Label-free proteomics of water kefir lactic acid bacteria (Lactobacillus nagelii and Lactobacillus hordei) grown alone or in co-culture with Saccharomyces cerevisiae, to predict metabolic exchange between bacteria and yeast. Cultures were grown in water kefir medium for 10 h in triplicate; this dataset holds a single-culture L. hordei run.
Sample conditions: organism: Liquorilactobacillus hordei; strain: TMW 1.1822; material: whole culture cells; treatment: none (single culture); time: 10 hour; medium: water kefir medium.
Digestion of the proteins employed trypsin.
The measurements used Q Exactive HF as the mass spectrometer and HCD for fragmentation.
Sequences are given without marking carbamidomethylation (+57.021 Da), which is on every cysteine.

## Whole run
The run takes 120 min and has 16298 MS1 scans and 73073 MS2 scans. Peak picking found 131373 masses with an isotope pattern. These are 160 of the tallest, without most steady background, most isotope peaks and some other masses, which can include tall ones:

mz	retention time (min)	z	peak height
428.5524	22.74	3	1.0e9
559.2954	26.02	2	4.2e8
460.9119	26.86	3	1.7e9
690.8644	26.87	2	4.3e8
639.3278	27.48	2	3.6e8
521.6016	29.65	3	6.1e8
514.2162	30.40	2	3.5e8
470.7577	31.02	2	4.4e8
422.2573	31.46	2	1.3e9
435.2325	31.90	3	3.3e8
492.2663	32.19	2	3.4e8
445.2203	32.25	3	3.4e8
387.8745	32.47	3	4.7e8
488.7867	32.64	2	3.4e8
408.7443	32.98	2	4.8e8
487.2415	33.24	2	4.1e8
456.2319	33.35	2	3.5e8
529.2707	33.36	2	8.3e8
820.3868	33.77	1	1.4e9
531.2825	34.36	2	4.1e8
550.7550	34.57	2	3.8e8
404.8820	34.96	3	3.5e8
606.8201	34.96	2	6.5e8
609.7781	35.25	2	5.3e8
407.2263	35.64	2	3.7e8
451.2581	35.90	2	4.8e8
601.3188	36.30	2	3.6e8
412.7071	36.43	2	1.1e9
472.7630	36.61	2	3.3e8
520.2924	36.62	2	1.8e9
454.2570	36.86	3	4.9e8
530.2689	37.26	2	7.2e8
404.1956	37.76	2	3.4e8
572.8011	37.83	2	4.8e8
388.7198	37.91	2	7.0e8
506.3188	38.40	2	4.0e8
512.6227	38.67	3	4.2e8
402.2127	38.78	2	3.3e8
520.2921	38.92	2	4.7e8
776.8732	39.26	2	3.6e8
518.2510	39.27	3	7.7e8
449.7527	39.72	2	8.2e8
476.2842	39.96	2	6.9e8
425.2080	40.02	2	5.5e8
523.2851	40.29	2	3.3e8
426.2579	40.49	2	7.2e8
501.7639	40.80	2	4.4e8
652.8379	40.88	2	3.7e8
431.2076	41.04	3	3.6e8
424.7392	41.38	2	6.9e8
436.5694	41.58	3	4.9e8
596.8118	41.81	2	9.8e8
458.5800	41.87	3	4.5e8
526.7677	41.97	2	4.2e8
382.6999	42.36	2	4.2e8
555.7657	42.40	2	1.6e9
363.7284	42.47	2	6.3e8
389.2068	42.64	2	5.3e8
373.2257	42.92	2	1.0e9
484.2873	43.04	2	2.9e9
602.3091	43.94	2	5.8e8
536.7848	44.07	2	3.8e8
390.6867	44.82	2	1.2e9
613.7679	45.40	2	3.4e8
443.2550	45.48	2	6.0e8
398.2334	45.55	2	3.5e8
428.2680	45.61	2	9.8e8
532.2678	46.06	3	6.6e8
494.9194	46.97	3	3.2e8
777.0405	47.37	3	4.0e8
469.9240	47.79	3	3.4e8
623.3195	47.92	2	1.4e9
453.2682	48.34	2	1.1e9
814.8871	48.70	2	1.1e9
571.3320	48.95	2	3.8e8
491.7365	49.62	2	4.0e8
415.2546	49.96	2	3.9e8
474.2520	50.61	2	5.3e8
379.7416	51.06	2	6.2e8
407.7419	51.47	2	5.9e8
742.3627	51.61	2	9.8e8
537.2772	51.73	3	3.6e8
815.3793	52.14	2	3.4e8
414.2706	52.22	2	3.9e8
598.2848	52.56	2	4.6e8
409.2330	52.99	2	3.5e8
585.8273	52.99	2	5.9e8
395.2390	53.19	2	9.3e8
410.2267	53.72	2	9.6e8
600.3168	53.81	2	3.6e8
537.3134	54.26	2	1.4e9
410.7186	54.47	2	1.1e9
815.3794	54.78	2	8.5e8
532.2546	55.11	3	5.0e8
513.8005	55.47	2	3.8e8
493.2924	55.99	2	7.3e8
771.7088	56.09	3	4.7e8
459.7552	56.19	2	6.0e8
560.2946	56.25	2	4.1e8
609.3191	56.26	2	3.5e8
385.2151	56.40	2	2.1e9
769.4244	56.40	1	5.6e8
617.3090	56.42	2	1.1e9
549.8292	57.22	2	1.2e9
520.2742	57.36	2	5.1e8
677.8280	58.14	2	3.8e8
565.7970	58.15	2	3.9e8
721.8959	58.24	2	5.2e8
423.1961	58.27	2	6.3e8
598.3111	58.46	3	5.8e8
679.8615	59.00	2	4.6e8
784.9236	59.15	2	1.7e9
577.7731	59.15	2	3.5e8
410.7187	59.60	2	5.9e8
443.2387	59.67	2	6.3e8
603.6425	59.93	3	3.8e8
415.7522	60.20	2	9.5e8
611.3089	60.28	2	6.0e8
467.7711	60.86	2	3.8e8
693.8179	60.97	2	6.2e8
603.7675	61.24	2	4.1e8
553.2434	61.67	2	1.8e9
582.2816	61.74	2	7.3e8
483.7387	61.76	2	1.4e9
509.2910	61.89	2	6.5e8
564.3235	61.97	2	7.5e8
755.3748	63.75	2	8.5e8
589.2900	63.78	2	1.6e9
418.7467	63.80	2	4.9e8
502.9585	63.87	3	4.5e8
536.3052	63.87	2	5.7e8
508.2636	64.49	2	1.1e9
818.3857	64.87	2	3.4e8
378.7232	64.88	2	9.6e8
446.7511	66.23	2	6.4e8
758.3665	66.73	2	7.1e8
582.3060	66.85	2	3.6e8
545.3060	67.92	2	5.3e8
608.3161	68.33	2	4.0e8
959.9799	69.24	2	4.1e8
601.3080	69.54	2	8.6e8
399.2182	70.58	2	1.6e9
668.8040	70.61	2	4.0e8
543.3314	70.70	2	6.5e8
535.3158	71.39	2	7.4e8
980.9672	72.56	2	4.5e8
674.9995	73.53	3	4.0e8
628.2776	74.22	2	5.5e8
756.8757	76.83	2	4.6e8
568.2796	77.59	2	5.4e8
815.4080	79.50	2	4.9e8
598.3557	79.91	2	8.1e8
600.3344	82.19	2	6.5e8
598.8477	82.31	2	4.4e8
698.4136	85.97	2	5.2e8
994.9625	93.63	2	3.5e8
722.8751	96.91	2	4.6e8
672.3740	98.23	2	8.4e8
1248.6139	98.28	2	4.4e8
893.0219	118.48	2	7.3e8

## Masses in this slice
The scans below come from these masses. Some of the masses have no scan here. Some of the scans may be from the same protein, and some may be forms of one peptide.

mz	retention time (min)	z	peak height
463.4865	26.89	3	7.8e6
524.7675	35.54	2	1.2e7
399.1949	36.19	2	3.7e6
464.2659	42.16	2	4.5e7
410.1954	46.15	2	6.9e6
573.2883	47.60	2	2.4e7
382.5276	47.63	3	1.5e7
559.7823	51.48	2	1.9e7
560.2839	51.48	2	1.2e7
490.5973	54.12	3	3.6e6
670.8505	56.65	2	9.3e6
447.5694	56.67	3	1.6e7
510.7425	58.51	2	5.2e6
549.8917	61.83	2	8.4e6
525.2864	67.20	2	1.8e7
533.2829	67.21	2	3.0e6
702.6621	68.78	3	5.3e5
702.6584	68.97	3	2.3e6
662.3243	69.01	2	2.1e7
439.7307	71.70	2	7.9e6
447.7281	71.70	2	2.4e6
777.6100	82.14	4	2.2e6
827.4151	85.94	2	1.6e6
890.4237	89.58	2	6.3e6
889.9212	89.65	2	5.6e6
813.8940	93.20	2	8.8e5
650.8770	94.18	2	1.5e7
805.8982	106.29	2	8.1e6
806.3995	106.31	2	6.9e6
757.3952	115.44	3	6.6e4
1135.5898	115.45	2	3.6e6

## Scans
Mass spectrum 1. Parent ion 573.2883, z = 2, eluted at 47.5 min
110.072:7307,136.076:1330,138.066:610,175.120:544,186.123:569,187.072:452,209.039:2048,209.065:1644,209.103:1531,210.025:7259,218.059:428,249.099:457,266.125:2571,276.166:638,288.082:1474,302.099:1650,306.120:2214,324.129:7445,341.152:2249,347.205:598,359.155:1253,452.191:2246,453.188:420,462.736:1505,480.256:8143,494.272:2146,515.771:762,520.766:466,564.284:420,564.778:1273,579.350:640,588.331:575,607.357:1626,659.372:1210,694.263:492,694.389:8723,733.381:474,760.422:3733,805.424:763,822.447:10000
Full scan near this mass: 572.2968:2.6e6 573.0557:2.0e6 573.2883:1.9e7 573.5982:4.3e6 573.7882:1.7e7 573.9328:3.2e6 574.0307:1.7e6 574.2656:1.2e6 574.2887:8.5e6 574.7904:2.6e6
Matched peaks:
y1 +R 175.120
y2 +T 276.166
y3 +A 347.205
y4 +F 494.272
y5 +L 607.357
y6 +S 694.389
y7 +Q 822.447
y8++ +H 480.256
y9++ +A 515.771
b2 +DA 187.072
b3 +H 324.129
b4 +Q 452.191
y7-NH3 805.424
b3-H2O 306.120
p-H2O++ 564.284
p-NH3++ 564.778
int AH 209.103
int HQ 266.125
H immonium 110.072
Interpretation: DAHQSLFATR (confidence 99%)
Protein: Pyruvate carboxylase (BSQ49_07335, A0A3Q8CDK1, Liquorilactobacillus hordei)

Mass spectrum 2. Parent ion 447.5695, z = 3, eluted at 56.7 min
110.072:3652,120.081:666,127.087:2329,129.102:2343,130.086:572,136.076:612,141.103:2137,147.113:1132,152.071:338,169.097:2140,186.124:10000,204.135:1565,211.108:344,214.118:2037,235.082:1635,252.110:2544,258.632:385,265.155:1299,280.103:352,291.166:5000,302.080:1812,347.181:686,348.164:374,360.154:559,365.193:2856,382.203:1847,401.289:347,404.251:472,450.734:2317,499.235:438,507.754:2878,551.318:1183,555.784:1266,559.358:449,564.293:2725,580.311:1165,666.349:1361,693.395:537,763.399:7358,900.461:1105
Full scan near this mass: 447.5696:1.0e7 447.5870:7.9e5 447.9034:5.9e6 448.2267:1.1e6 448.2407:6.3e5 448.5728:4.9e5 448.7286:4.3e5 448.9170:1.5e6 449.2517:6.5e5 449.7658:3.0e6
Matched peaks:
y1 +K 147.113
y2 +G 204.135
y3 +S 291.166
y4 +I 404.251
y5 +F 551.318
y6 +D 666.349
y7 +P 763.399
y7++ 382.203
y8 +H 900.461
y8++ 450.734
y9++ +N 507.754
y10++ +I 564.293
b2 +NV 214.118
y1-H2O 129.102
y1-NH3 130.086
y9-NH3++ 499.235
y10-NH3++ 555.784
a2 186.124
int NH 252.110
int PDF 360.154
int INH 365.193
H immonium 110.072
F immonium 120.081
Interpretation: NVINHPDFISGK (confidence 99%)
Protein: Pyruvate carboxylase (BSQ49_07335, A0A3Q8CDK1, Liquorilactobacillus hordei)

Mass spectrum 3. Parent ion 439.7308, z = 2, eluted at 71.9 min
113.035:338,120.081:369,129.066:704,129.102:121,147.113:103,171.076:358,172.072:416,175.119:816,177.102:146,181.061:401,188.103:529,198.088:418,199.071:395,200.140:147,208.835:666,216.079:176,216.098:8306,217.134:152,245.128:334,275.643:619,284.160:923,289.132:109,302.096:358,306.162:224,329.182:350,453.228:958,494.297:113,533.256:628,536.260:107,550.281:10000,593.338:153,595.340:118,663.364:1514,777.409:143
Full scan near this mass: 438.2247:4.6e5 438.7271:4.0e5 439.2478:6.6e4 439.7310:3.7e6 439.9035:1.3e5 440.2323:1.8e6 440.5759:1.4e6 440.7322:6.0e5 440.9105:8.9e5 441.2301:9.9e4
Matched peaks:
y1 +R 175.119
y2 +M 306.162
y3 +F 453.228
y4 +P 550.281
y4++ 275.643
y5 +I 663.364
y6 +N 777.409
b2 +TN 216.098
b3 +I 329.182
y2-NH3 289.132
y4-NH3 533.256
b2-H2O 198.088
b2-NH3 199.071
a2 188.103
int PF-CO 217.134
int PF 245.128
F immonium 120.081
Interpretation: TNIPFMR (confidence 99%)
Protein: Pyruvate carboxylase (BSQ49_07335, A0A3Q8CDK1, Liquorilactobacillus hordei)

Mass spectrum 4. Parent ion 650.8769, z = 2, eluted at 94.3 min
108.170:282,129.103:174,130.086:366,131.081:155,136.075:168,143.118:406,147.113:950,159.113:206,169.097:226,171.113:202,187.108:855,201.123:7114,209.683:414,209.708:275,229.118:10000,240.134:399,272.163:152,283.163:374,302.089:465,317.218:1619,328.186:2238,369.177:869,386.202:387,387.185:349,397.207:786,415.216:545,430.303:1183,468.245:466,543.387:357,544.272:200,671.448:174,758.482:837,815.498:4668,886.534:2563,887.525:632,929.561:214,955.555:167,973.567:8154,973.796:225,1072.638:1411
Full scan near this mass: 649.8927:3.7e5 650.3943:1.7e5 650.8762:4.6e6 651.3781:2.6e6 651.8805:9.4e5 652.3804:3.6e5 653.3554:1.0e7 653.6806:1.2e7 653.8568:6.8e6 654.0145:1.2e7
Matched peaks:
y1 +K 147.113
y3 +GI 317.218
y4 +I 430.303
y5 +I 543.387
y6 +Q 671.448
y7 +S 758.482
y8 +G 815.498
y9 +A 886.534
y10 +S 973.567
y11 +V 1072.638
b2 +DL 229.118
b3 +V 328.186
b4 +S 415.216
y1-H2O 129.103
y1-NH3 130.086
y10-H2O 955.555
b4-H2O 397.207
b5-H2O 468.245
a2 201.123
int IG-CO 143.118
int VS-CO 159.113
int VS-H2O 169.097
int IG 171.113
int VS 187.108
int GSQI 386.202
Interpretation: DLVSAGSQIIGIK (confidence 99%)
Protein: Pyruvate carboxylase (BSQ49_07335, A0A3Q8CDK1, Liquorilactobacillus hordei)

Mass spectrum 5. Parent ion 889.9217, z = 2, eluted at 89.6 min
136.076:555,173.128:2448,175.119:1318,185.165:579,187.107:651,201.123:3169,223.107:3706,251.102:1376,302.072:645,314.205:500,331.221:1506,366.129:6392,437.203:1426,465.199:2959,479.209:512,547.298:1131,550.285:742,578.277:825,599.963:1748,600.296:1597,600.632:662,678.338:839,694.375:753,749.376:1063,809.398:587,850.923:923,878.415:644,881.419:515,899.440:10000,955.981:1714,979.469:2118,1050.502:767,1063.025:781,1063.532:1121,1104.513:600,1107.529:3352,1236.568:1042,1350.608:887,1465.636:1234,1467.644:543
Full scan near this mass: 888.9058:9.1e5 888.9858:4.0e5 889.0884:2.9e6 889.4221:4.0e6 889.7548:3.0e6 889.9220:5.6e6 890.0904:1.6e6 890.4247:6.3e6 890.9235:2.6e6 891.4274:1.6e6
Matched peaks:
y1 +R 175.119
y4 +SWV 547.298
y5 +M 678.338
y6 +A 749.376
y7 +E 878.415
y8 +T 979.469
y9 +A 1050.502
y10 +G 1107.529
y11 +E 1236.568
y12 +N 1350.608
y13 +D 1465.636
b2 +TV 201.123
b3 +L 314.205
a2 173.128
Interpretation: TVLDNEGATEAMSWVR (confidence 99%)
Protein: Pyruvate carboxylase (BSQ49_07335, A0A3Q8CDK1, Liquorilactobacillus hordei)

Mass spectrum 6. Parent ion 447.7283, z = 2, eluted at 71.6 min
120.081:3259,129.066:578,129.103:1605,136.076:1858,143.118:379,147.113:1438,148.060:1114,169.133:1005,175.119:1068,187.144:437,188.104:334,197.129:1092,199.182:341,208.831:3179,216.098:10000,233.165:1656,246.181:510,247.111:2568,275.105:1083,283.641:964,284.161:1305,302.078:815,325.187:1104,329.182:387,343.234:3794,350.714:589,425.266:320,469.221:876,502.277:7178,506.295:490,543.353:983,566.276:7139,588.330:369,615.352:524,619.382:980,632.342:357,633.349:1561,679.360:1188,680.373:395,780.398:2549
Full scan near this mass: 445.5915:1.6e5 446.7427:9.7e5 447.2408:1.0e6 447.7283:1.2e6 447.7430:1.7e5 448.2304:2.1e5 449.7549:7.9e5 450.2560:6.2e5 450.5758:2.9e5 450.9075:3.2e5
Against scan 3, this peptide measures about 16.00 Da heavier. Recurring here: scan 3's b2, b3 and y1. Moved by the same mass, divided by the ion's charge: that scan's y3 to 469.221, y4 to 566.276, y4++ to 283.641, y5 to 679.360.
Matched peaks:
y1 +R 175.119
y3 +FM[Oxidation] 469.221
y4 +P 566.276
y4++ 283.641
y5 +I 679.360
b2 +TN 216.098
b3 +I 329.182
y4-CH4SO 502.277
a2 188.104
int NIP 325.187
F immonium 120.081
Interpretation: TNIPFM[Oxidation]R (confidence 98%)
Protein: Pyruvate carboxylase (BSQ49_07335, A0A3Q8CDK1, Liquorilactobacillus hordei)

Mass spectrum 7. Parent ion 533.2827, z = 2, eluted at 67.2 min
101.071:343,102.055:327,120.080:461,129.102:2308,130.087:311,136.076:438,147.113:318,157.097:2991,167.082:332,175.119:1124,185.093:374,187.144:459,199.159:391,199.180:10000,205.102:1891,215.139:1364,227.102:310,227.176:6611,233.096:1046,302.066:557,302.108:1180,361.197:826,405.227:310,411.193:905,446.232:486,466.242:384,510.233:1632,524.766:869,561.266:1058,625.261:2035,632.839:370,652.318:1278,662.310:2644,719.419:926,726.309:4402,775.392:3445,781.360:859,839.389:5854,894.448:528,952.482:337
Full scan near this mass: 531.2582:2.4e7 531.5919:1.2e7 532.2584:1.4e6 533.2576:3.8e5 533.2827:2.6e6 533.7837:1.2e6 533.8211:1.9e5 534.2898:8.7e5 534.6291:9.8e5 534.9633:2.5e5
Matched peaks:
y1 +R 175.119
y4 +TSM[Oxidation] 510.233
y5 +D 625.261
y6 +T 726.309
y7 +L 839.389
y8 +L 952.482
b2 +LL 227.176
y4-CH4SO 446.232
y5-CH4SO 561.266
y6-CH4SO 662.310
y7-CH4SO 775.392
y7-H2O++ 411.193
a2 199.180
p-NH3++ 524.766
int LT-CO 187.144
int LT 215.139
Interpretation: LLLTDTSM[Oxidation]R (confidence 99%)
Protein: Pyruvate carboxylase (BSQ49_07335, A0A3Q8CDK1, Liquorilactobacillus hordei)

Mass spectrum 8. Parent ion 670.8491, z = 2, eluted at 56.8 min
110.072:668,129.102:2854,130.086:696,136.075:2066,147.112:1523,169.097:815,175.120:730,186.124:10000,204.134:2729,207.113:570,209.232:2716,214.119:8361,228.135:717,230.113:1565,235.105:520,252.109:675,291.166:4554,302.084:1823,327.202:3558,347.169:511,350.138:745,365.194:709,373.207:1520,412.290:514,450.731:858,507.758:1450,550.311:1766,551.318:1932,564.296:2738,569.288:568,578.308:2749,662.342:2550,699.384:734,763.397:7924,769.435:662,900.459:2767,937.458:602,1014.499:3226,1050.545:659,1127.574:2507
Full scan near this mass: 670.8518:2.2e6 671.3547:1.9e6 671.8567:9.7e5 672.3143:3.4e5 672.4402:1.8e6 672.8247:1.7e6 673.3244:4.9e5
The same neutral mass as scan 2, at another charge and at about the same time. Recurring here: that scan's y2, y3, y5, y7, y8, y8++, y9++ and y10++.
Matched peaks:
y1 +K 147.112
y2 +G 204.134
y3 +S 291.166
y5 +FI 551.318
y7 +PD 763.397
y8 +H 900.459
y8++ 450.731
y9 +N 1014.499
y9++ 507.758
y10 +I 1127.574
y10++ 564.296
b2 +NV 214.119
b3 +I 327.202
b5 +NH 578.308
b8 +PDF 937.458
b9 +I 1050.545
b10++ +S 569.288
y1-H2O 129.102
y1-NH3 130.086
a2 186.124
a5 550.311
p-NH3++ 662.342
int IN 228.135
int NH 252.109
int INH 365.194
H immonium 110.072
Interpretation: NVINHPDFISGK (confidence 99%)
Protein: Pyruvate carboxylase (BSQ49_07335, A0A3Q8CDK1, Liquorilactobacillus hordei)

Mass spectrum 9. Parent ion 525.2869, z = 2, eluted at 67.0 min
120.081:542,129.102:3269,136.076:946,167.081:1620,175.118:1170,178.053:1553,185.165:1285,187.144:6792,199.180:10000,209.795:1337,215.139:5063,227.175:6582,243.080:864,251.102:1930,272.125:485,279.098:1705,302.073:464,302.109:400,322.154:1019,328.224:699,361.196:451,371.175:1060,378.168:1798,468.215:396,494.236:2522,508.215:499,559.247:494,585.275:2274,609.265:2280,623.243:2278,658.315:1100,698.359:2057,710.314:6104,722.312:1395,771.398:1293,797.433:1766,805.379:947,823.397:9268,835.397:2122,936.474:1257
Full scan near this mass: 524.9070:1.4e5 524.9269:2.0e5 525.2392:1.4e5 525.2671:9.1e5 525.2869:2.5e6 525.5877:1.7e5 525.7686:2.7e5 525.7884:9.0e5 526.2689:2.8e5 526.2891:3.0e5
Against scan 7, this peptide measures about 15.99 Da lighter. Shared peaks include scan 7's b2 and y1. Shifted by that mass: scan 7's y4 to 494.236, y5 to 609.265, y6 to 710.314, y7 to 823.397, y8 to 936.474.
Matched peaks:
y1 +R 175.118
y4 +TSM 494.236
y5 +D 609.265
y6 +T 710.314
y7 +L 823.397
y8 +L 936.474
b2 +LL 227.175
y7-H2O 805.379
a2 199.180
int LT-CO 187.144
int LT 215.139
int LLT 328.224
Interpretation: LLLTDTSMR (confidence 99%)
Protein: Pyruvate carboxylase (BSQ49_07335, A0A3Q8CDK1, Liquorilactobacillus hordei)

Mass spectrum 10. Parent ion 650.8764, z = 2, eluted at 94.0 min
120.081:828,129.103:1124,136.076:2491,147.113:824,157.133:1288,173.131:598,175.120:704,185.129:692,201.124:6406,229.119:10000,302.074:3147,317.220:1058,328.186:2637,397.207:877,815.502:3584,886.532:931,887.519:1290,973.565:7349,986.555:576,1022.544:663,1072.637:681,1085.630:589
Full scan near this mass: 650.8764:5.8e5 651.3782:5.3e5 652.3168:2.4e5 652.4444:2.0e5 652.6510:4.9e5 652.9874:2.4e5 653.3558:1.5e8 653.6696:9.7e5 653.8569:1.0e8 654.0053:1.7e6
Same precursor as scan 4 and at about the same time. Shared peaks include scan 4's b2, b3, y1, y3, y8, y9, y10 and y11.
Matched peaks:
y1 +K 147.113
y3 +GI 317.220
y8 815.502
y9 +A 886.532
y10 +S 973.565
y11 +V 1072.637
b2 +DL 229.119
b3 +V 328.186
y1-H2O 129.103
b4-H2O 397.207
a2 201.124
Interpretation: DLVSAGSQIIGIK (confidence 99%)
Protein: Pyruvate carboxylase (BSQ49_07335, A0A3Q8CDK1, Liquorilactobacillus hordei)

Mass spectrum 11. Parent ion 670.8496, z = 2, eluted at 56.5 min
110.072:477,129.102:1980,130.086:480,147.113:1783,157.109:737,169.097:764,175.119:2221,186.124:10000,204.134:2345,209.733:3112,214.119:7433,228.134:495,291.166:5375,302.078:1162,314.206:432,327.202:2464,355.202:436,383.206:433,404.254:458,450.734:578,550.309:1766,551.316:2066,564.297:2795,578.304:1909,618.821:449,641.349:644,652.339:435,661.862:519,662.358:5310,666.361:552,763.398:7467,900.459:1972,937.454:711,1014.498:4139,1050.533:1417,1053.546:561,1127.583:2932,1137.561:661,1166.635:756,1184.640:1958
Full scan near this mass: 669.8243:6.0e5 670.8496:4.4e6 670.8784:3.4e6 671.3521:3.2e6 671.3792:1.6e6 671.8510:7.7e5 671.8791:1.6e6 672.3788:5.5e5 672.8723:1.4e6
The same precursor as scan 8 and at about the same time. Shared peaks include that scan's y3, y5, y7, y8, y8++, y9, y10 and y10++.
Matched peaks:
y1 +K 147.113
y2 +G 204.134
y3 +S 291.166
y4 +I 404.254
y5 +F 551.316
y7 +PD 763.398
y8 +H 900.459
y8++ 450.734
y9 +N 1014.498
y10 +I 1127.583
y10++ 564.297
b2 +NV 214.119
b3 +I 327.202
b5 +NH 578.304
b8 +PDF 937.454
b9 +I 1050.533
b10 +S 1137.561
y1-H2O 129.102
y1-NH3 130.086
a2 186.124
a5 550.309
int IN 228.134
H immonium 110.072
Interpretation: NVINHPDFISGK (confidence 99%)
Protein: Pyruvate carboxylase (BSQ49_07335, A0A3Q8CDK1, Liquorilactobacillus hordei)

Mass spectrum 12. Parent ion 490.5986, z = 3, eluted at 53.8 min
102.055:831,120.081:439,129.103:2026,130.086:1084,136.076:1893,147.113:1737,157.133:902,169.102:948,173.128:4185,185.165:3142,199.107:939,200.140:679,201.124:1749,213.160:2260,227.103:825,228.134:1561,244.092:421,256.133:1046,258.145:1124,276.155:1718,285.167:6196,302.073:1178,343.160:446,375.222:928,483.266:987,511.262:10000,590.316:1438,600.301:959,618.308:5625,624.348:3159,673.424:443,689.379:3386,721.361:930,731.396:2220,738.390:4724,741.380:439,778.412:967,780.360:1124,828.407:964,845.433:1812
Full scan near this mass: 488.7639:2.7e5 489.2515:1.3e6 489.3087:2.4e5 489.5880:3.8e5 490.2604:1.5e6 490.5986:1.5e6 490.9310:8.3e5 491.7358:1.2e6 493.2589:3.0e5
Matched peaks:
y1 +K 147.113
y2 +E 276.155
y3 +V 375.222
y5 +EN 618.308
y6 +I 731.396
y7 +N 845.433
b2 +RQ 285.167
b4 +PE 511.262
b4++ 256.133
b5 +L 624.348
b6 +N 738.390
y1-H2O 129.103
y1-NH3 130.086
y2-H2O 258.145
y5-H2O 600.301
y7-NH3 828.407
b6-NH3 721.361
a4 483.266
int PE-CO 199.107
int LN-CO 200.140
int PE 227.103
int LN 228.134
int EN 244.092
int ENV 343.160
E immonium 102.055
Interpretation: RQPELNIENVEK isolated at M+1 (confidence 99%)
Protein: Pyruvate carboxylase (BSQ49_07335, A0A3Q8CDK1, Liquorilactobacillus hordei)

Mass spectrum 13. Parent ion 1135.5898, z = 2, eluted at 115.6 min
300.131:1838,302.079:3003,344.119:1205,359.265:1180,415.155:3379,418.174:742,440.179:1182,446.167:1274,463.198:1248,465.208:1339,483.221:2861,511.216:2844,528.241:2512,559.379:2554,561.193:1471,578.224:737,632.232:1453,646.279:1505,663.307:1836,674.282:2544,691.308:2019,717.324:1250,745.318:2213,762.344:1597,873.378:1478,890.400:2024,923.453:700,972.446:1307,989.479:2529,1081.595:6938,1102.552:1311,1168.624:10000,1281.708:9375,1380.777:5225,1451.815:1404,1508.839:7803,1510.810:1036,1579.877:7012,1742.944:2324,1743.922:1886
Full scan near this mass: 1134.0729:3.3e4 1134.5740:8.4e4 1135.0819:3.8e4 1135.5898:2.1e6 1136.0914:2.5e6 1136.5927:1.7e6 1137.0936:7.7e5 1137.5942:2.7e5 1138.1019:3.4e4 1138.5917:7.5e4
Matched peaks:
y3 +LVK 359.265
y5 +SL 559.379
y9 1081.595
y10 +S 1168.624
y11 +I 1281.708
y12 +V 1380.777
y13 +A 1451.815
y14 +G 1508.839
y15 +A 1579.877
y16 +Y 1742.944
b6 528.241
b7 +Y 691.308
b8 +A 762.344
b10 +GA 890.400
b12 +VI 1102.552
b5-NH3 440.179
b6-NH3 511.216
b7-NH3 674.282
b8-NH3 745.318
b10-NH3 873.378
b11-NH3 972.446
a7 663.307
int GGNA 300.131
int DGGN 344.119
Interpretation: LDGGNAYAGAVISPYFDSLLVK (confidence 90%)
Protein: Pyruvate carboxylase (BSQ49_07335, A0A3Q8CDK1, Liquorilactobacillus hordei)

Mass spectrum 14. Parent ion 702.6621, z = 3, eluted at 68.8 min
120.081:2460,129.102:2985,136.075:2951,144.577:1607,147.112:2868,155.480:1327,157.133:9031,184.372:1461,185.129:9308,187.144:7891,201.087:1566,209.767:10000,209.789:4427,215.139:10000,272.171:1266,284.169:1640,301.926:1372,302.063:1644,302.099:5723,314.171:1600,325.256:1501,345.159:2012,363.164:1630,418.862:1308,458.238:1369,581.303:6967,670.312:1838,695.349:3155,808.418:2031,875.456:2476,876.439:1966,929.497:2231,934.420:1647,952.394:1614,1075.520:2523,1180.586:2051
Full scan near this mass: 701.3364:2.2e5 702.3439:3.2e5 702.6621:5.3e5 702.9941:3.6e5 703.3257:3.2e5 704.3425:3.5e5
Matched peaks:
y1 +K 147.112
y2 +H 284.169
y5 +PAE 581.303
y6 +N 695.349
y7 +L 808.418
y11 1180.586
b2 +IA 185.129
b3 +E 314.171
y1-H2O 129.102
a2 157.133
Y immonium 136.075
Interpretation: IAEGTMCYTGDVLNPAEHK (confidence 90%)
Protein: Pyruvate carboxylase (BSQ49_07335, A0A3Q8CDK1, Liquorilactobacillus hordei)

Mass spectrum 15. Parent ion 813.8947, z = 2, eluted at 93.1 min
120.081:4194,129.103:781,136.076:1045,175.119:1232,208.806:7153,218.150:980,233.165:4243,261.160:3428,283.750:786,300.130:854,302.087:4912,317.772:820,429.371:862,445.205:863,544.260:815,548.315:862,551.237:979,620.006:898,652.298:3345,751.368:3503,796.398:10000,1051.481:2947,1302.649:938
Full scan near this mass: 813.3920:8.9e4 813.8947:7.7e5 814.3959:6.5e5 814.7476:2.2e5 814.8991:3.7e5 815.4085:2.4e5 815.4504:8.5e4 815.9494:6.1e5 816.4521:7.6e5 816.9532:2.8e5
Matched peaks:
y5 652.298
y6 +V 751.368
y8 +NW 1051.481
b2 +IF 261.160
y1-H2O 129.103
b4-H2O 445.205
a2 233.165
F immonium 120.081
Interpretation: IFDSLNWVTQM[Oxidation]EK (confidence 90%)
Protein: Pyruvate carboxylase (BSQ49_07335, A0A3Q8CDK1, Liquorilactobacillus hordei)

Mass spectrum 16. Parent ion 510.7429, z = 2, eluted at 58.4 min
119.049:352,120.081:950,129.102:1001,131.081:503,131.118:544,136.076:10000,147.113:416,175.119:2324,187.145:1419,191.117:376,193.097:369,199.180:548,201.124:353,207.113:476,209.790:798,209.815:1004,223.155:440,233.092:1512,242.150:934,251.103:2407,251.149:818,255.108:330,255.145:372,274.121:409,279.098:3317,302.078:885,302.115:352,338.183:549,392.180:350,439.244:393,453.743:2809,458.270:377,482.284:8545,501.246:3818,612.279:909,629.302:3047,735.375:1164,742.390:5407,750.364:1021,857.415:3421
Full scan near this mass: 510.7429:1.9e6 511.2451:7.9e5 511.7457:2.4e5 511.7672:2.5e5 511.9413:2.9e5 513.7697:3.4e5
Matched peaks:
y1 +R 175.119
y2 +Y 338.183
y3 +Y 501.246
y4 +Q 629.302
y5 +L 742.390
y6 +D 857.415
b2 +YD 279.098
b3 +L 392.180
y4-NH3 612.279
a2 251.103
int LQ 242.150
Y immonium 136.076
Interpretation: YDLQYYR (confidence 99%)
Protein: Pyruvate carboxylase (BSQ49_07335, A0A3Q8CDK1, Liquorilactobacillus hordei)

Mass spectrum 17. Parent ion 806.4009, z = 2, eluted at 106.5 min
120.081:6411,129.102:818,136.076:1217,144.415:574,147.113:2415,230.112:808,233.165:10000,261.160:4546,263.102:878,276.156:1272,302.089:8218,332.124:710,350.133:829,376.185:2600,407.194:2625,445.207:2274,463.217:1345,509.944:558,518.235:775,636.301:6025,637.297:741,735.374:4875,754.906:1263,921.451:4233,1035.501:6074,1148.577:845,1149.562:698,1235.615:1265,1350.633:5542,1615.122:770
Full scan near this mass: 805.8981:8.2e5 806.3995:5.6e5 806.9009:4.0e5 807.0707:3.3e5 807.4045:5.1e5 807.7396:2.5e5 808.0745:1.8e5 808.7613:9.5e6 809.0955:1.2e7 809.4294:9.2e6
Matched peaks:
y1 +K 147.113
y2 +E 276.156
y3 +M 407.194
y5 +TQ 636.301
y6 +V 735.374
y7 +W 921.451
y8 +N 1035.501
y9 +L 1148.577
y10 +S 1235.615
y11 +D 1350.633
b2 +IF 261.160
b3 +D 376.185
b4 +S 463.217
y1-H2O 129.102
y4-NH3 518.235
b4-H2O 445.207
a2 233.165
int TQ 230.112
int FD 263.102
int FDS-H2O 332.124
int FDS 350.133
F immonium 120.081
Interpretation: IFDSLNWVTQMEK isolated at M+1 (confidence 99%)
Protein: Pyruvate carboxylase (BSQ49_07335, A0A3Q8CDK1, Liquorilactobacillus hordei)

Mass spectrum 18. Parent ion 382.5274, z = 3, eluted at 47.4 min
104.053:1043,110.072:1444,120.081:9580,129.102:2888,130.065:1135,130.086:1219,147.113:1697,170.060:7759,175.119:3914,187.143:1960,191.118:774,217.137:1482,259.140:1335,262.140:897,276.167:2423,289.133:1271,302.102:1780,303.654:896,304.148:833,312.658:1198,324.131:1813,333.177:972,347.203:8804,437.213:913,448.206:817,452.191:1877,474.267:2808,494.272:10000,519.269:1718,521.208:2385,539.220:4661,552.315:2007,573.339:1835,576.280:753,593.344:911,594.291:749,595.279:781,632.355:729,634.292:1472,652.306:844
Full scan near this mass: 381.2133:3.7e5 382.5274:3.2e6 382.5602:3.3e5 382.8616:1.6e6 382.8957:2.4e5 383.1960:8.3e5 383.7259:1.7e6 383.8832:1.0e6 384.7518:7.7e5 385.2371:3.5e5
The same neutral mass as scan 1, in a different charge state and at about the same time. The peaks in common include scan 1's b3, b4, y1, y2, y3 and y4.
Matched peaks:
y1 +R 175.119
y2 +T 276.167
y3 +A 347.203
y4 +F 494.272
b3 +DAH 324.131
b4 +Q 452.191
b5 +S 539.220
b6 +L 652.306
y2-NH3 259.140
b5-H2O 521.208
b6-H2O 634.292
H immonium 110.072
F immonium 120.081
Interpretation: DAHQSLFATR (confidence 99%)
Protein: Pyruvate carboxylase (BSQ49_07335, A0A3Q8CDK1, Liquorilactobacillus hordei)

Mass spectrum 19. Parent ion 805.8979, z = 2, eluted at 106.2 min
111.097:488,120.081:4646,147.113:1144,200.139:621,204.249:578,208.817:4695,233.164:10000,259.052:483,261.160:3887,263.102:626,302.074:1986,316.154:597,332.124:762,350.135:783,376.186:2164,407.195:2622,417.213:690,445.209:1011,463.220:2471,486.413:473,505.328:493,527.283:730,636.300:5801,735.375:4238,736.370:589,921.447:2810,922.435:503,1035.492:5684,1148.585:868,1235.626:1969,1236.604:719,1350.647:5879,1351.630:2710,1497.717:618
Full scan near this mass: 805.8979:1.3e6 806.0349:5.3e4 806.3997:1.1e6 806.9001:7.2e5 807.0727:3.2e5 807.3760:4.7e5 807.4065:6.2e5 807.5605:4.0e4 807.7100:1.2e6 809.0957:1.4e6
Compared with scan 15, the neutral mass is about 15.99 Da lighter. Recurring here: scan 15's b2. Moved by the same mass: scan 15's y5 to 636.300, y6 to 735.375, y8 to 1035.492.
Matched peaks:
y1 +K 147.113
y3 +ME 407.195
y5 +TQ 636.300
y6 +V 735.375
y7 +W 921.447
y8 +N 1035.492
y9 +L 1148.585
y10 +S 1235.626
y11 +D 1350.647
y12 +F 1497.717
b2 +IF 261.160
b3 +D 376.186
b4 +S 463.220
b4-H2O 445.209
a2 233.164
int FD 263.102
int DSL 316.154
int FDS-H2O 332.124
int FDS 350.135
F immonium 120.081
Interpretation: IFDSLNWVTQMEK (confidence 99%)
Protein: Pyruvate carboxylase (BSQ49_07335, A0A3Q8CDK1, Liquorilactobacillus hordei)

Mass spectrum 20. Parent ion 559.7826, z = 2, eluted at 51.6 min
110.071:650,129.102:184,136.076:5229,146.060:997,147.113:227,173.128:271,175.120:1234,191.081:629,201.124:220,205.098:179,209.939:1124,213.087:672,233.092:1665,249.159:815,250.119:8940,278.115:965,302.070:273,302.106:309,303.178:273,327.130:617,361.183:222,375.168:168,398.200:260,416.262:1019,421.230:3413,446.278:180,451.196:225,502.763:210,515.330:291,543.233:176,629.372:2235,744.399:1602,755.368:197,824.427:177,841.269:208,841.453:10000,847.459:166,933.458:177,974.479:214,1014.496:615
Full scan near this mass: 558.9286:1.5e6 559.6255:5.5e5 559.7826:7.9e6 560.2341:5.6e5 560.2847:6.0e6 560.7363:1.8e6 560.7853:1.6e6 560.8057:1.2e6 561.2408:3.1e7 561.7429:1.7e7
Matched peaks:
y1 +R 175.120
y2 +Q 303.178
y3 +L 416.262
y4 +V 515.330
y5 +N 629.372
y6 +D 744.399
y7 +P 841.453
y7++ 421.230
y8++ +Y 502.763
b2 +NY 278.115
b3 +P 375.168
y7-NH3 824.427
a2 250.119
int PD 213.087
int PDN 327.130
Y immonium 136.076
Interpretation: NYPDNVLQR (confidence 99%)
Protein: Pyruvate carboxylase (BSQ49_07335, A0A3Q8CDK1, Liquorilactobacillus hordei)

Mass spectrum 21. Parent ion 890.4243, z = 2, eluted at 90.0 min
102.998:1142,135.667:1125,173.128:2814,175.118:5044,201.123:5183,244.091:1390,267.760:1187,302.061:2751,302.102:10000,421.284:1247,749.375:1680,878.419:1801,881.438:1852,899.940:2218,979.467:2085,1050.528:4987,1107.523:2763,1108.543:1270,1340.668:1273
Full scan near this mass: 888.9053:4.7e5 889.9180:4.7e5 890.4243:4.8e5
Matched peaks:
y1 +R 175.118
y6 749.375
y7 +E 878.419
y8 +T 979.467
y10 +GA 1107.523
b2 +TV 201.123
a2 173.128
int NE 244.091
Interpretation: TVLDNEGATEAMSWVR isolated at M+1 (confidence 90%)
Protein: Pyruvate carboxylase (BSQ49_07335, A0A3Q8CDK1, Liquorilactobacillus hordei)

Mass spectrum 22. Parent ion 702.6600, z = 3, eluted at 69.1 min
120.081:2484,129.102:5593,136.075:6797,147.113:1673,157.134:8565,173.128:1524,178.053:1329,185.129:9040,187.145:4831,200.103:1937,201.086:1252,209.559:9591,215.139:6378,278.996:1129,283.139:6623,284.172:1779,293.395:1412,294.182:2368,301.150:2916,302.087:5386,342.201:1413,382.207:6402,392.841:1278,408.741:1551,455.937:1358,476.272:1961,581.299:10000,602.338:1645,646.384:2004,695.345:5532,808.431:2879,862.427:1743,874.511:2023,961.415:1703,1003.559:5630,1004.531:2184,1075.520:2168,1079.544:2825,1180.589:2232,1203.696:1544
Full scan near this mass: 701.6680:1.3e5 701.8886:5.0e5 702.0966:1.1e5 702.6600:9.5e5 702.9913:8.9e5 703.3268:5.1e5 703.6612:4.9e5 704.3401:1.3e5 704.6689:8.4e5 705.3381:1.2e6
The same precursor as scan 14 and at about the same time. Shared peaks include scan 14's b2, y1, y2, y5, y6, y7 and y11.
Matched peaks:
y1 +K 147.113
y2 +H 284.172
y5 +PAE 581.299
y6 +N 695.345
y7 +L 808.431
y10 +GDV 1079.544
y11 +T 1180.589
y17++ 961.415
b2 +IA 185.129
y1-H2O 129.102
a2 157.134
int NPA 283.139
Y immonium 136.075
Interpretation: IAEGTMCYTGDVLNPAEHK (confidence 90%)
Protein: Pyruvate carboxylase (BSQ49_07335, A0A3Q8CDK1, Liquorilactobacillus hordei)

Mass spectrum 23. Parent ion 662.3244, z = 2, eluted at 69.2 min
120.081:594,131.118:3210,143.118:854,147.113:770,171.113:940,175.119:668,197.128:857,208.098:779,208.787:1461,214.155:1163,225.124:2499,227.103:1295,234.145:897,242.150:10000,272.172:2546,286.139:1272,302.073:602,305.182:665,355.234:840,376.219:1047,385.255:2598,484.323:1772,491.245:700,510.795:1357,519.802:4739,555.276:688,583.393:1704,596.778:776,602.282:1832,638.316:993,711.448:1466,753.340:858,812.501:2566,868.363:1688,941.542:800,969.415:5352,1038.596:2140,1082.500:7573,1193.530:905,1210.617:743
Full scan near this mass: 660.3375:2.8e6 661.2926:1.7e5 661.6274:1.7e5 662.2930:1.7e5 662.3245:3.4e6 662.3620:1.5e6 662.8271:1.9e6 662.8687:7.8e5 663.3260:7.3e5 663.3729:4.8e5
Matched peaks:
y1 +K 147.113
y2 +S 234.145
y3 +A 305.182
y4 +A 376.219
y5 +D 491.245
y6 +F 638.316
y7 +D 753.340
y8 +D 868.363
y9 +T 969.415
y10 +I 1082.500
b2 +IQ 242.150
b3 +I 355.234
y11-NH3 1193.530
y11-H2O++ 596.778
b2-NH3 225.124
a2 214.155
F immonium 120.081
Interpretation: IQITDDFDAASK (confidence 99%)
Protein: Pyruvate carboxylase (BSQ49_07335, A0A3Q8CDK1, Liquorilactobacillus hordei)
Probably co-isolated: LGDPETQVVLPR, charge 2, m/z 662.37; its peaks: b2 171.113, y1 175.119, y2 272.172, b3 286.139, y3 385.255, y4 484.323, y5 583.393, y6 711.448, y7 812.501, y8 941.542, y9 1038.596

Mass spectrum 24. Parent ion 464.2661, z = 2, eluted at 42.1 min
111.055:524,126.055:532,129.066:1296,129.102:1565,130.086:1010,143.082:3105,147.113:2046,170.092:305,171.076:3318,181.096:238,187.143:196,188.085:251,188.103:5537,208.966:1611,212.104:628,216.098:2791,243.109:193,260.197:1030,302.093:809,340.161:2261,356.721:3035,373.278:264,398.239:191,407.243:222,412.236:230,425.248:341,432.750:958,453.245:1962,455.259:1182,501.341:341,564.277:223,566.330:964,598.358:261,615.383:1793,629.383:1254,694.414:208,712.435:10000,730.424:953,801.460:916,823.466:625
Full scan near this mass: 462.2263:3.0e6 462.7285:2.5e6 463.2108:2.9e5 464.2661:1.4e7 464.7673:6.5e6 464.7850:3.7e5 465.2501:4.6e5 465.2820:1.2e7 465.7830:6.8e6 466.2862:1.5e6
Matched peaks:
y1 +K 147.113
y2 +L 260.197
y3 +L 373.278
y4 +Q 501.341
y5 +N 615.383
y6 +P 712.435
y6++ 356.721
y7++ +T 407.243
b2 +NT 216.098
y1-H2O 129.102
y1-NH3 130.086
y5-NH3 598.358
y7-H2O++ 398.239
a2 188.103
p-H2O++ 455.259
int PN 212.104
int NQ 243.109
int PNQ 340.161
int PNQL 453.245
int PNQLL 566.330
Interpretation: NTPNQLLK (confidence 99%)
Protein: Pyruvate carboxylase (BSQ49_07335, A0A3Q8CDK1, Liquorilactobacillus hordei)

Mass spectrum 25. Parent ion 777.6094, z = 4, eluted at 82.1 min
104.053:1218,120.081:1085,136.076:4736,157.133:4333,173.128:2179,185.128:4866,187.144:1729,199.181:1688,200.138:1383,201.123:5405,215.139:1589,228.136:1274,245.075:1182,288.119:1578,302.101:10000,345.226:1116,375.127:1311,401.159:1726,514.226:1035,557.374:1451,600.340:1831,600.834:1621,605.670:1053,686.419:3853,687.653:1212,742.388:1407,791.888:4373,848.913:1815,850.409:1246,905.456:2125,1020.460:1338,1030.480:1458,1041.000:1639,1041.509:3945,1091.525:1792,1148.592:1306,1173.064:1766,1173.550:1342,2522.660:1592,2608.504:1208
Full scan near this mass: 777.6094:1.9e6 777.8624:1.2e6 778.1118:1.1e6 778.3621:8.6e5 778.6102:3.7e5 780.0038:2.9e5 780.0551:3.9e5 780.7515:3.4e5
Matched peaks:
y5 742.388
y7 +YD 1020.460
y8 +K 1148.592
y12++ 791.888
y13++ +N 848.913
y14++ +L 905.456
y17++ +GDV 1041.000
y18++ +T 1091.525
y19++ +Y 1173.064
b2 +IA 185.128
a2 157.133
int EGT 288.119
M immonium 104.053
Y immonium 136.076
y17++ isotope 1041.509
Interpretation: IAEGTMCYTGDVLNPAEHKYDLQYYR (confidence 90%)
Protein: Pyruvate carboxylase (BSQ49_07335, A0A3Q8CDK1, Liquorilactobacillus hordei)

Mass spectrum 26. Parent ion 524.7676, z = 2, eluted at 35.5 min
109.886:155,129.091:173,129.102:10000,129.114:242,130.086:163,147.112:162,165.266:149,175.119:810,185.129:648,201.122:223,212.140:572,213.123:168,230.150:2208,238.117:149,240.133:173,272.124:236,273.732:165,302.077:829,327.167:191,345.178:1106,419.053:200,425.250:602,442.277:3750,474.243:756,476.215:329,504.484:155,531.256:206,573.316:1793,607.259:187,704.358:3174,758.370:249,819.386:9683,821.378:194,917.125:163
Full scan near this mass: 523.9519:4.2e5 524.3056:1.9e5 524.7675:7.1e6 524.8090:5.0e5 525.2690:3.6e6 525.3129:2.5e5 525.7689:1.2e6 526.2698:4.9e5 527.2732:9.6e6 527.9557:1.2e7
Matched peaks:
y1 +R 175.119
y4 +PVA 442.277
y5 +M 573.316
y6 +M 704.358
y7 +D 819.386
y8++ +K 474.243
b2 +TK 230.150
b3 +D 345.178
b4 +M 476.215
b5 +M 607.259
y4-NH3 425.250
b2-H2O 212.140
b2-NH3 213.123
b3-H2O 327.167
R immonium 129.114
Interpretation: TKDMMPVAR (confidence 99%)
Protein: Pyruvate carboxylase (BSQ49_07335, A0A3Q8CDK1, Liquorilactobacillus hordei)

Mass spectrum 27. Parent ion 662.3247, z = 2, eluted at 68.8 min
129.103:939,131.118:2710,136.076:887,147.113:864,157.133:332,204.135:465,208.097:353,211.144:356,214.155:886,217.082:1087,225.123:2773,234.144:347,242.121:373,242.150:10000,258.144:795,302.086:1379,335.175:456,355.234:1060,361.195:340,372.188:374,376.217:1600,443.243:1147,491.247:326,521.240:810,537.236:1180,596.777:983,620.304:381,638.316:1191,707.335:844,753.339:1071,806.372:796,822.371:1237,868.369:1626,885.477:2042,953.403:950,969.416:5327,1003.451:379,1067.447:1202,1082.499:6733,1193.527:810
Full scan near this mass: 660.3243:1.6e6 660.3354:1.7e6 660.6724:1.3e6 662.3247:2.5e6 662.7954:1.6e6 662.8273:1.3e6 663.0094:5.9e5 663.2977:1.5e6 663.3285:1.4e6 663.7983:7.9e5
The same precursor as scan 23 and at about the same time. The peaks in common include that scan's y2, y4, y5, y6, y7, y8, y9 and y10.
Matched peaks:
y1 +K 147.113
y2 +S 234.144
y4 +AA 376.217
y5 +D 491.247
y6 +F 638.316
y7 +D 753.339
y8 +D 868.369
y9 +T 969.416
y10 +I 1082.499
b2 +IQ 242.150
b3 +I 355.234
y1-H2O 129.103
y6-H2O 620.304
y11-NH3 1193.527
y11-H2O++ 596.777
b2-NH3 225.123
a2 214.155
int TD 217.082
Interpretation: IQITDDFDAASK (confidence 99%)
Protein: Pyruvate carboxylase (BSQ49_07335, A0A3Q8CDK1, Liquorilactobacillus hordei)
Probably co-isolated: SGINMDAVGEM[Oxidation]GK, charge 2, m/z 662.79; its peaks: y2 204.135, b3 258.144, b4 372.188, y5 537.236, y7 707.335, y8 822.371, y9 953.403, y10 1067.447

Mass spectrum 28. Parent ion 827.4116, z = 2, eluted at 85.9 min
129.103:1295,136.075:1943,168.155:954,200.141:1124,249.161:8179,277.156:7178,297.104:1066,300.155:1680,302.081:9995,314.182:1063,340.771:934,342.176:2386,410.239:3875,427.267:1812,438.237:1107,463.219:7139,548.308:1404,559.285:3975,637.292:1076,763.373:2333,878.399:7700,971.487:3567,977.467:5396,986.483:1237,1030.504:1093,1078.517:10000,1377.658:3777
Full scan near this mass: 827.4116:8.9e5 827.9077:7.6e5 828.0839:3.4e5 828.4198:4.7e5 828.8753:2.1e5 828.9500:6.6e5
Matched peaks:
y5 559.285
y7 +GF 763.373
y8 +N[Deamidated] 878.399
y9 +V 977.467
y10 +T 1078.517
y13 +ADI 1377.658
b2 +YI 277.156
b4 +AD 463.219
a2 249.161
int IAD 300.155
Y immonium 136.075
Interpretation: YIADITVN[Deamidated]GFPGTER (confidence 99%)
Protein: Pyruvate carboxylase (BSQ49_07335, A0A3Q8CDK1, Liquorilactobacillus hordei)

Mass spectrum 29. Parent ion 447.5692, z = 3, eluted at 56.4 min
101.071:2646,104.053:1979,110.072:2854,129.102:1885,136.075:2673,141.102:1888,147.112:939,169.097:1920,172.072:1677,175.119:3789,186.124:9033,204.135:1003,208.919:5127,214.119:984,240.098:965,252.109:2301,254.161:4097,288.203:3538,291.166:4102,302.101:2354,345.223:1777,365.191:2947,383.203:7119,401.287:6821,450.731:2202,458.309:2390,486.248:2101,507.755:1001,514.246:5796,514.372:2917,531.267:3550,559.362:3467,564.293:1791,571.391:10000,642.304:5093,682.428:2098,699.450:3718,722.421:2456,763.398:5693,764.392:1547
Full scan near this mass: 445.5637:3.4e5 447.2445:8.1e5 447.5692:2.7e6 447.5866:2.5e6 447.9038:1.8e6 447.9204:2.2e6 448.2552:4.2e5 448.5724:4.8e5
The same precursor as scan 2 and at about the same time. Recurring here: scan 2's b2, y1, y2, y3, y7, y8++, y9++ and y10++.
Matched peaks:
y1 +K 147.112
y2 +G 204.135
y3 +S 291.166
y7 763.398
y8++ +H 450.731
y9++ +N 507.755
y10++ +I 564.293
b2 +NV 214.119
y1-H2O 129.102
a2 186.124
int INH 365.191
H immonium 110.072
Interpretation: NVINHPDFISGK (confidence 99%)
Protein: Pyruvate carboxylase (BSQ49_07335, A0A3Q8CDK1, Liquorilactobacillus hordei)
Probably co-isolated: RPEMQQGLILR, charge 3, m/z 447.59; its peaks: y1 175.119, b2 254.161, y2 288.203, b3 383.203, y3 401.287, b4 514.246, y4 514.372, y5 571.391, b5 642.304, y6 699.450

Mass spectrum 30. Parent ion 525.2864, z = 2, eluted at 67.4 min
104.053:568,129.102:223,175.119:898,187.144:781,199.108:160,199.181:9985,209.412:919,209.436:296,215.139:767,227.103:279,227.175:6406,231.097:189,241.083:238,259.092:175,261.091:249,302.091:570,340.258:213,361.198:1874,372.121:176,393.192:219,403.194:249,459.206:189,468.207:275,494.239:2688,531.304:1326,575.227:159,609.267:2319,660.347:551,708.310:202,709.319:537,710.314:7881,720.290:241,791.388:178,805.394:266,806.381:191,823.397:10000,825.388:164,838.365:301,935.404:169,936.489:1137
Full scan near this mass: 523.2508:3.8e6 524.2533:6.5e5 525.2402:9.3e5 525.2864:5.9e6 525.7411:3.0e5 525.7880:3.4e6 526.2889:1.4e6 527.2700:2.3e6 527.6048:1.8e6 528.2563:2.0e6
The same precursor as scan 9 and at about the same time. Shared peaks include scan 9's b2, y1, y4, y5, y6, y7 and y8.
Matched peaks:
y1 +R 175.119
y3 +SM 393.192
y4 +T 494.239
y5 +D 609.267
y6 +T 710.314
y7 +L 823.397
y8 +L 936.489
b2 +LL 227.175
b3 +L 340.258
y7-H2O 805.394
y7-H2O++ 403.194
a2 199.181
int LT-CO 187.144
int LT 215.139
M immonium 104.053
Interpretation: LLLTDTSMR (confidence 99%)
Protein: Pyruvate carboxylase (BSQ49_07335, A0A3Q8CDK1, Liquorilactobacillus hordei)

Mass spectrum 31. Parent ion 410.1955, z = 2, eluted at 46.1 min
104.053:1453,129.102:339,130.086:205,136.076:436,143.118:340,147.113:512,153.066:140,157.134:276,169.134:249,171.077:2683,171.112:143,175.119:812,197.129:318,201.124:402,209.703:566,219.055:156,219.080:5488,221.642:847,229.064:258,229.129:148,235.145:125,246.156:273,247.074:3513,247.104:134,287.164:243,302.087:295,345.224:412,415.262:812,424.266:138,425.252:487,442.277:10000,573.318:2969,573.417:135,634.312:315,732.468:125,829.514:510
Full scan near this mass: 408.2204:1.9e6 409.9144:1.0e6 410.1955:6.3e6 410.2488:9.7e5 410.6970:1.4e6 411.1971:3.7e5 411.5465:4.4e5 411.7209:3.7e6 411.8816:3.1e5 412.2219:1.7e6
Relative to scan 26, the neutral mass is about 229.14 Da lighter. Recurring here: scan 26's y1, y4 and y5. Shifted by that mass: scan 26's b4 to 247.074 (b2 here).
Matched peaks:
y1 +R 175.119
y2 +A 246.156
y3 +V 345.224
y4 +P 442.277
y4++ 221.642
y5 +M 573.318
y5++ 287.164
b2 +DM 247.074
y2-NH3 229.129
y4-H2O 424.266
y4-NH3 425.252
b2-H2O 229.064
a2 219.080
int VA-CO 143.118
int PV-CO 169.134
int VA 171.112
int PV 197.129
M immonium 104.053
Interpretation: DMMPVAR (confidence 99%)
Protein: Pyruvate carboxylase (BSQ49_07335, A0A3Q8CDK1, Liquorilactobacillus hordei)

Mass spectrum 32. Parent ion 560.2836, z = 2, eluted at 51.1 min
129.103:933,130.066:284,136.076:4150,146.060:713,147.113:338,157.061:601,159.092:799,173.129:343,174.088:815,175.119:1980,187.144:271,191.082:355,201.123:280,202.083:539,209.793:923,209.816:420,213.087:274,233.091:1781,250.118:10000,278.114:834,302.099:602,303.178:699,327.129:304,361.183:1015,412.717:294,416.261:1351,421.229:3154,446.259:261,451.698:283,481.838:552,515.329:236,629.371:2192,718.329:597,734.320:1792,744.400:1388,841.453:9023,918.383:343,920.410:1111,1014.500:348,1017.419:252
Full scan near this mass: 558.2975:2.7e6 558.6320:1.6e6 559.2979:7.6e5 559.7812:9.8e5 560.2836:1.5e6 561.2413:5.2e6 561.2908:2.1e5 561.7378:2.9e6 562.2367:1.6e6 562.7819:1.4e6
Matched peaks:
y1 +R 175.119
y2 +Q 303.178
y3 +L 416.261
y4 +V 515.329
y5 +N 629.371
y6 +D 744.400
y7 +P 841.453
y7++ 421.229
b2 +NY 278.114
y7-NH3++ 412.717
a2 250.118
int PD 213.087
int PDN 327.129
Y immonium 136.076
Interpretation: NYPDNVLQR isolated at M+1 (confidence 99%)
Protein: Pyruvate carboxylase (BSQ49_07335, A0A3Q8CDK1, Liquorilactobacillus hordei)

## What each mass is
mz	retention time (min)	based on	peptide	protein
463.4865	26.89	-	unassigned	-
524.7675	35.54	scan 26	TKDMMPVAR	Pyruvate carboxylase (A0A3Q8CDK1)
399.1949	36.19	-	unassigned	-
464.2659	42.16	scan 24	NTPNQLLK	Pyruvate carboxylase (A0A3Q8CDK1)
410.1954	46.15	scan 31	DMMPVAR	Pyruvate carboxylase (A0A3Q8CDK1)
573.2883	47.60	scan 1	DAHQSLFATR	Pyruvate carboxylase (A0A3Q8CDK1)
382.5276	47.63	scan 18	DAHQSLFATR	Pyruvate carboxylase (A0A3Q8CDK1)
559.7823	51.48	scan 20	NYPDNVLQR	Pyruvate carboxylase (A0A3Q8CDK1)
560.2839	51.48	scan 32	NYPDNVLQR isolated at M+1	Pyruvate carboxylase (A0A3Q8CDK1)
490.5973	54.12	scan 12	RQPELNIENVEK isolated at M+1	Pyruvate carboxylase (A0A3Q8CDK1)
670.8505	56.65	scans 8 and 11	NVINHPDFISGK	Pyruvate carboxylase (A0A3Q8CDK1)
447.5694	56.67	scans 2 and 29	NVINHPDFISGK	Pyruvate carboxylase (A0A3Q8CDK1)
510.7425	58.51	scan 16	YDLQYYR	Pyruvate carboxylase (A0A3Q8CDK1)
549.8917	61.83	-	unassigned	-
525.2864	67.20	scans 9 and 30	LLLTDTSMR	Pyruvate carboxylase (A0A3Q8CDK1)
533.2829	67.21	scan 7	LLLTDTSM[Oxidation]R	Pyruvate carboxylase (A0A3Q8CDK1)
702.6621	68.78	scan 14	IAEGTMCYTGDVLNPAEHK	Pyruvate carboxylase (A0A3Q8CDK1)
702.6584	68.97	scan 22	IAEGTMCYTGDVLNPAEHK	Pyruvate carboxylase (A0A3Q8CDK1)
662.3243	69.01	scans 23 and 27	IQITDDFDAASK	Pyruvate carboxylase (A0A3Q8CDK1)
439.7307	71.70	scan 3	TNIPFMR	Pyruvate carboxylase (A0A3Q8CDK1)
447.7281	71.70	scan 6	TNIPFM[Oxidation]R	Pyruvate carboxylase (A0A3Q8CDK1)
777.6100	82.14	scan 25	IAEGTMCYTGDVLNPAEHKYDLQYYR	Pyruvate carboxylase (A0A3Q8CDK1)
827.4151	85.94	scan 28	YIADITVN[Deamidated]GFPGTER	Pyruvate carboxylase (A0A3Q8CDK1)
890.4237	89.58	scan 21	TVLDNEGATEAMSWVR isolated at M+1	Pyruvate carboxylase (A0A3Q8CDK1)
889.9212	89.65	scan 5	TVLDNEGATEAMSWVR	Pyruvate carboxylase (A0A3Q8CDK1)
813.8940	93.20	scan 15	IFDSLNWVTQM[Oxidation]EK	Pyruvate carboxylase (A0A3Q8CDK1)
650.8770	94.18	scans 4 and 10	DLVSAGSQIIGIK	Pyruvate carboxylase (A0A3Q8CDK1)
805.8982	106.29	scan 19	IFDSLNWVTQMEK	Pyruvate carboxylase (A0A3Q8CDK1)
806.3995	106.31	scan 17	IFDSLNWVTQMEK isolated at M+1	Pyruvate carboxylase (A0A3Q8CDK1)
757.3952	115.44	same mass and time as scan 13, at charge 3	LDGGNAYAGAVISPYFDSLLVK	Pyruvate carboxylase (A0A3Q8CDK1)
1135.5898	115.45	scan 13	LDGGNAYAGAVISPYFDSLLVK	Pyruvate carboxylase (A0A3Q8CDK1)

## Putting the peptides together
- Scans 1, 2, 3, 4, 5, 6, 7, 8, 9, 10, 11, 12, 13, 14, 15, 16, 17, 18, 19, 20, 21, 22, 23, 24, 25, 26, 27, 28, 29, 30, 31 and 32: 18 peptides of Pyruvate carboxylase (BSQ49_07335, A0A3Q8CDK1, Liquorilactobacillus hordei). These scans cover residues 371-392, 421-439, 459-481, 490-501, 507-522, 527-545, 548-556, 617-625, 640-652, 663-688, 693-705 and 785-796 of its 1142 residues.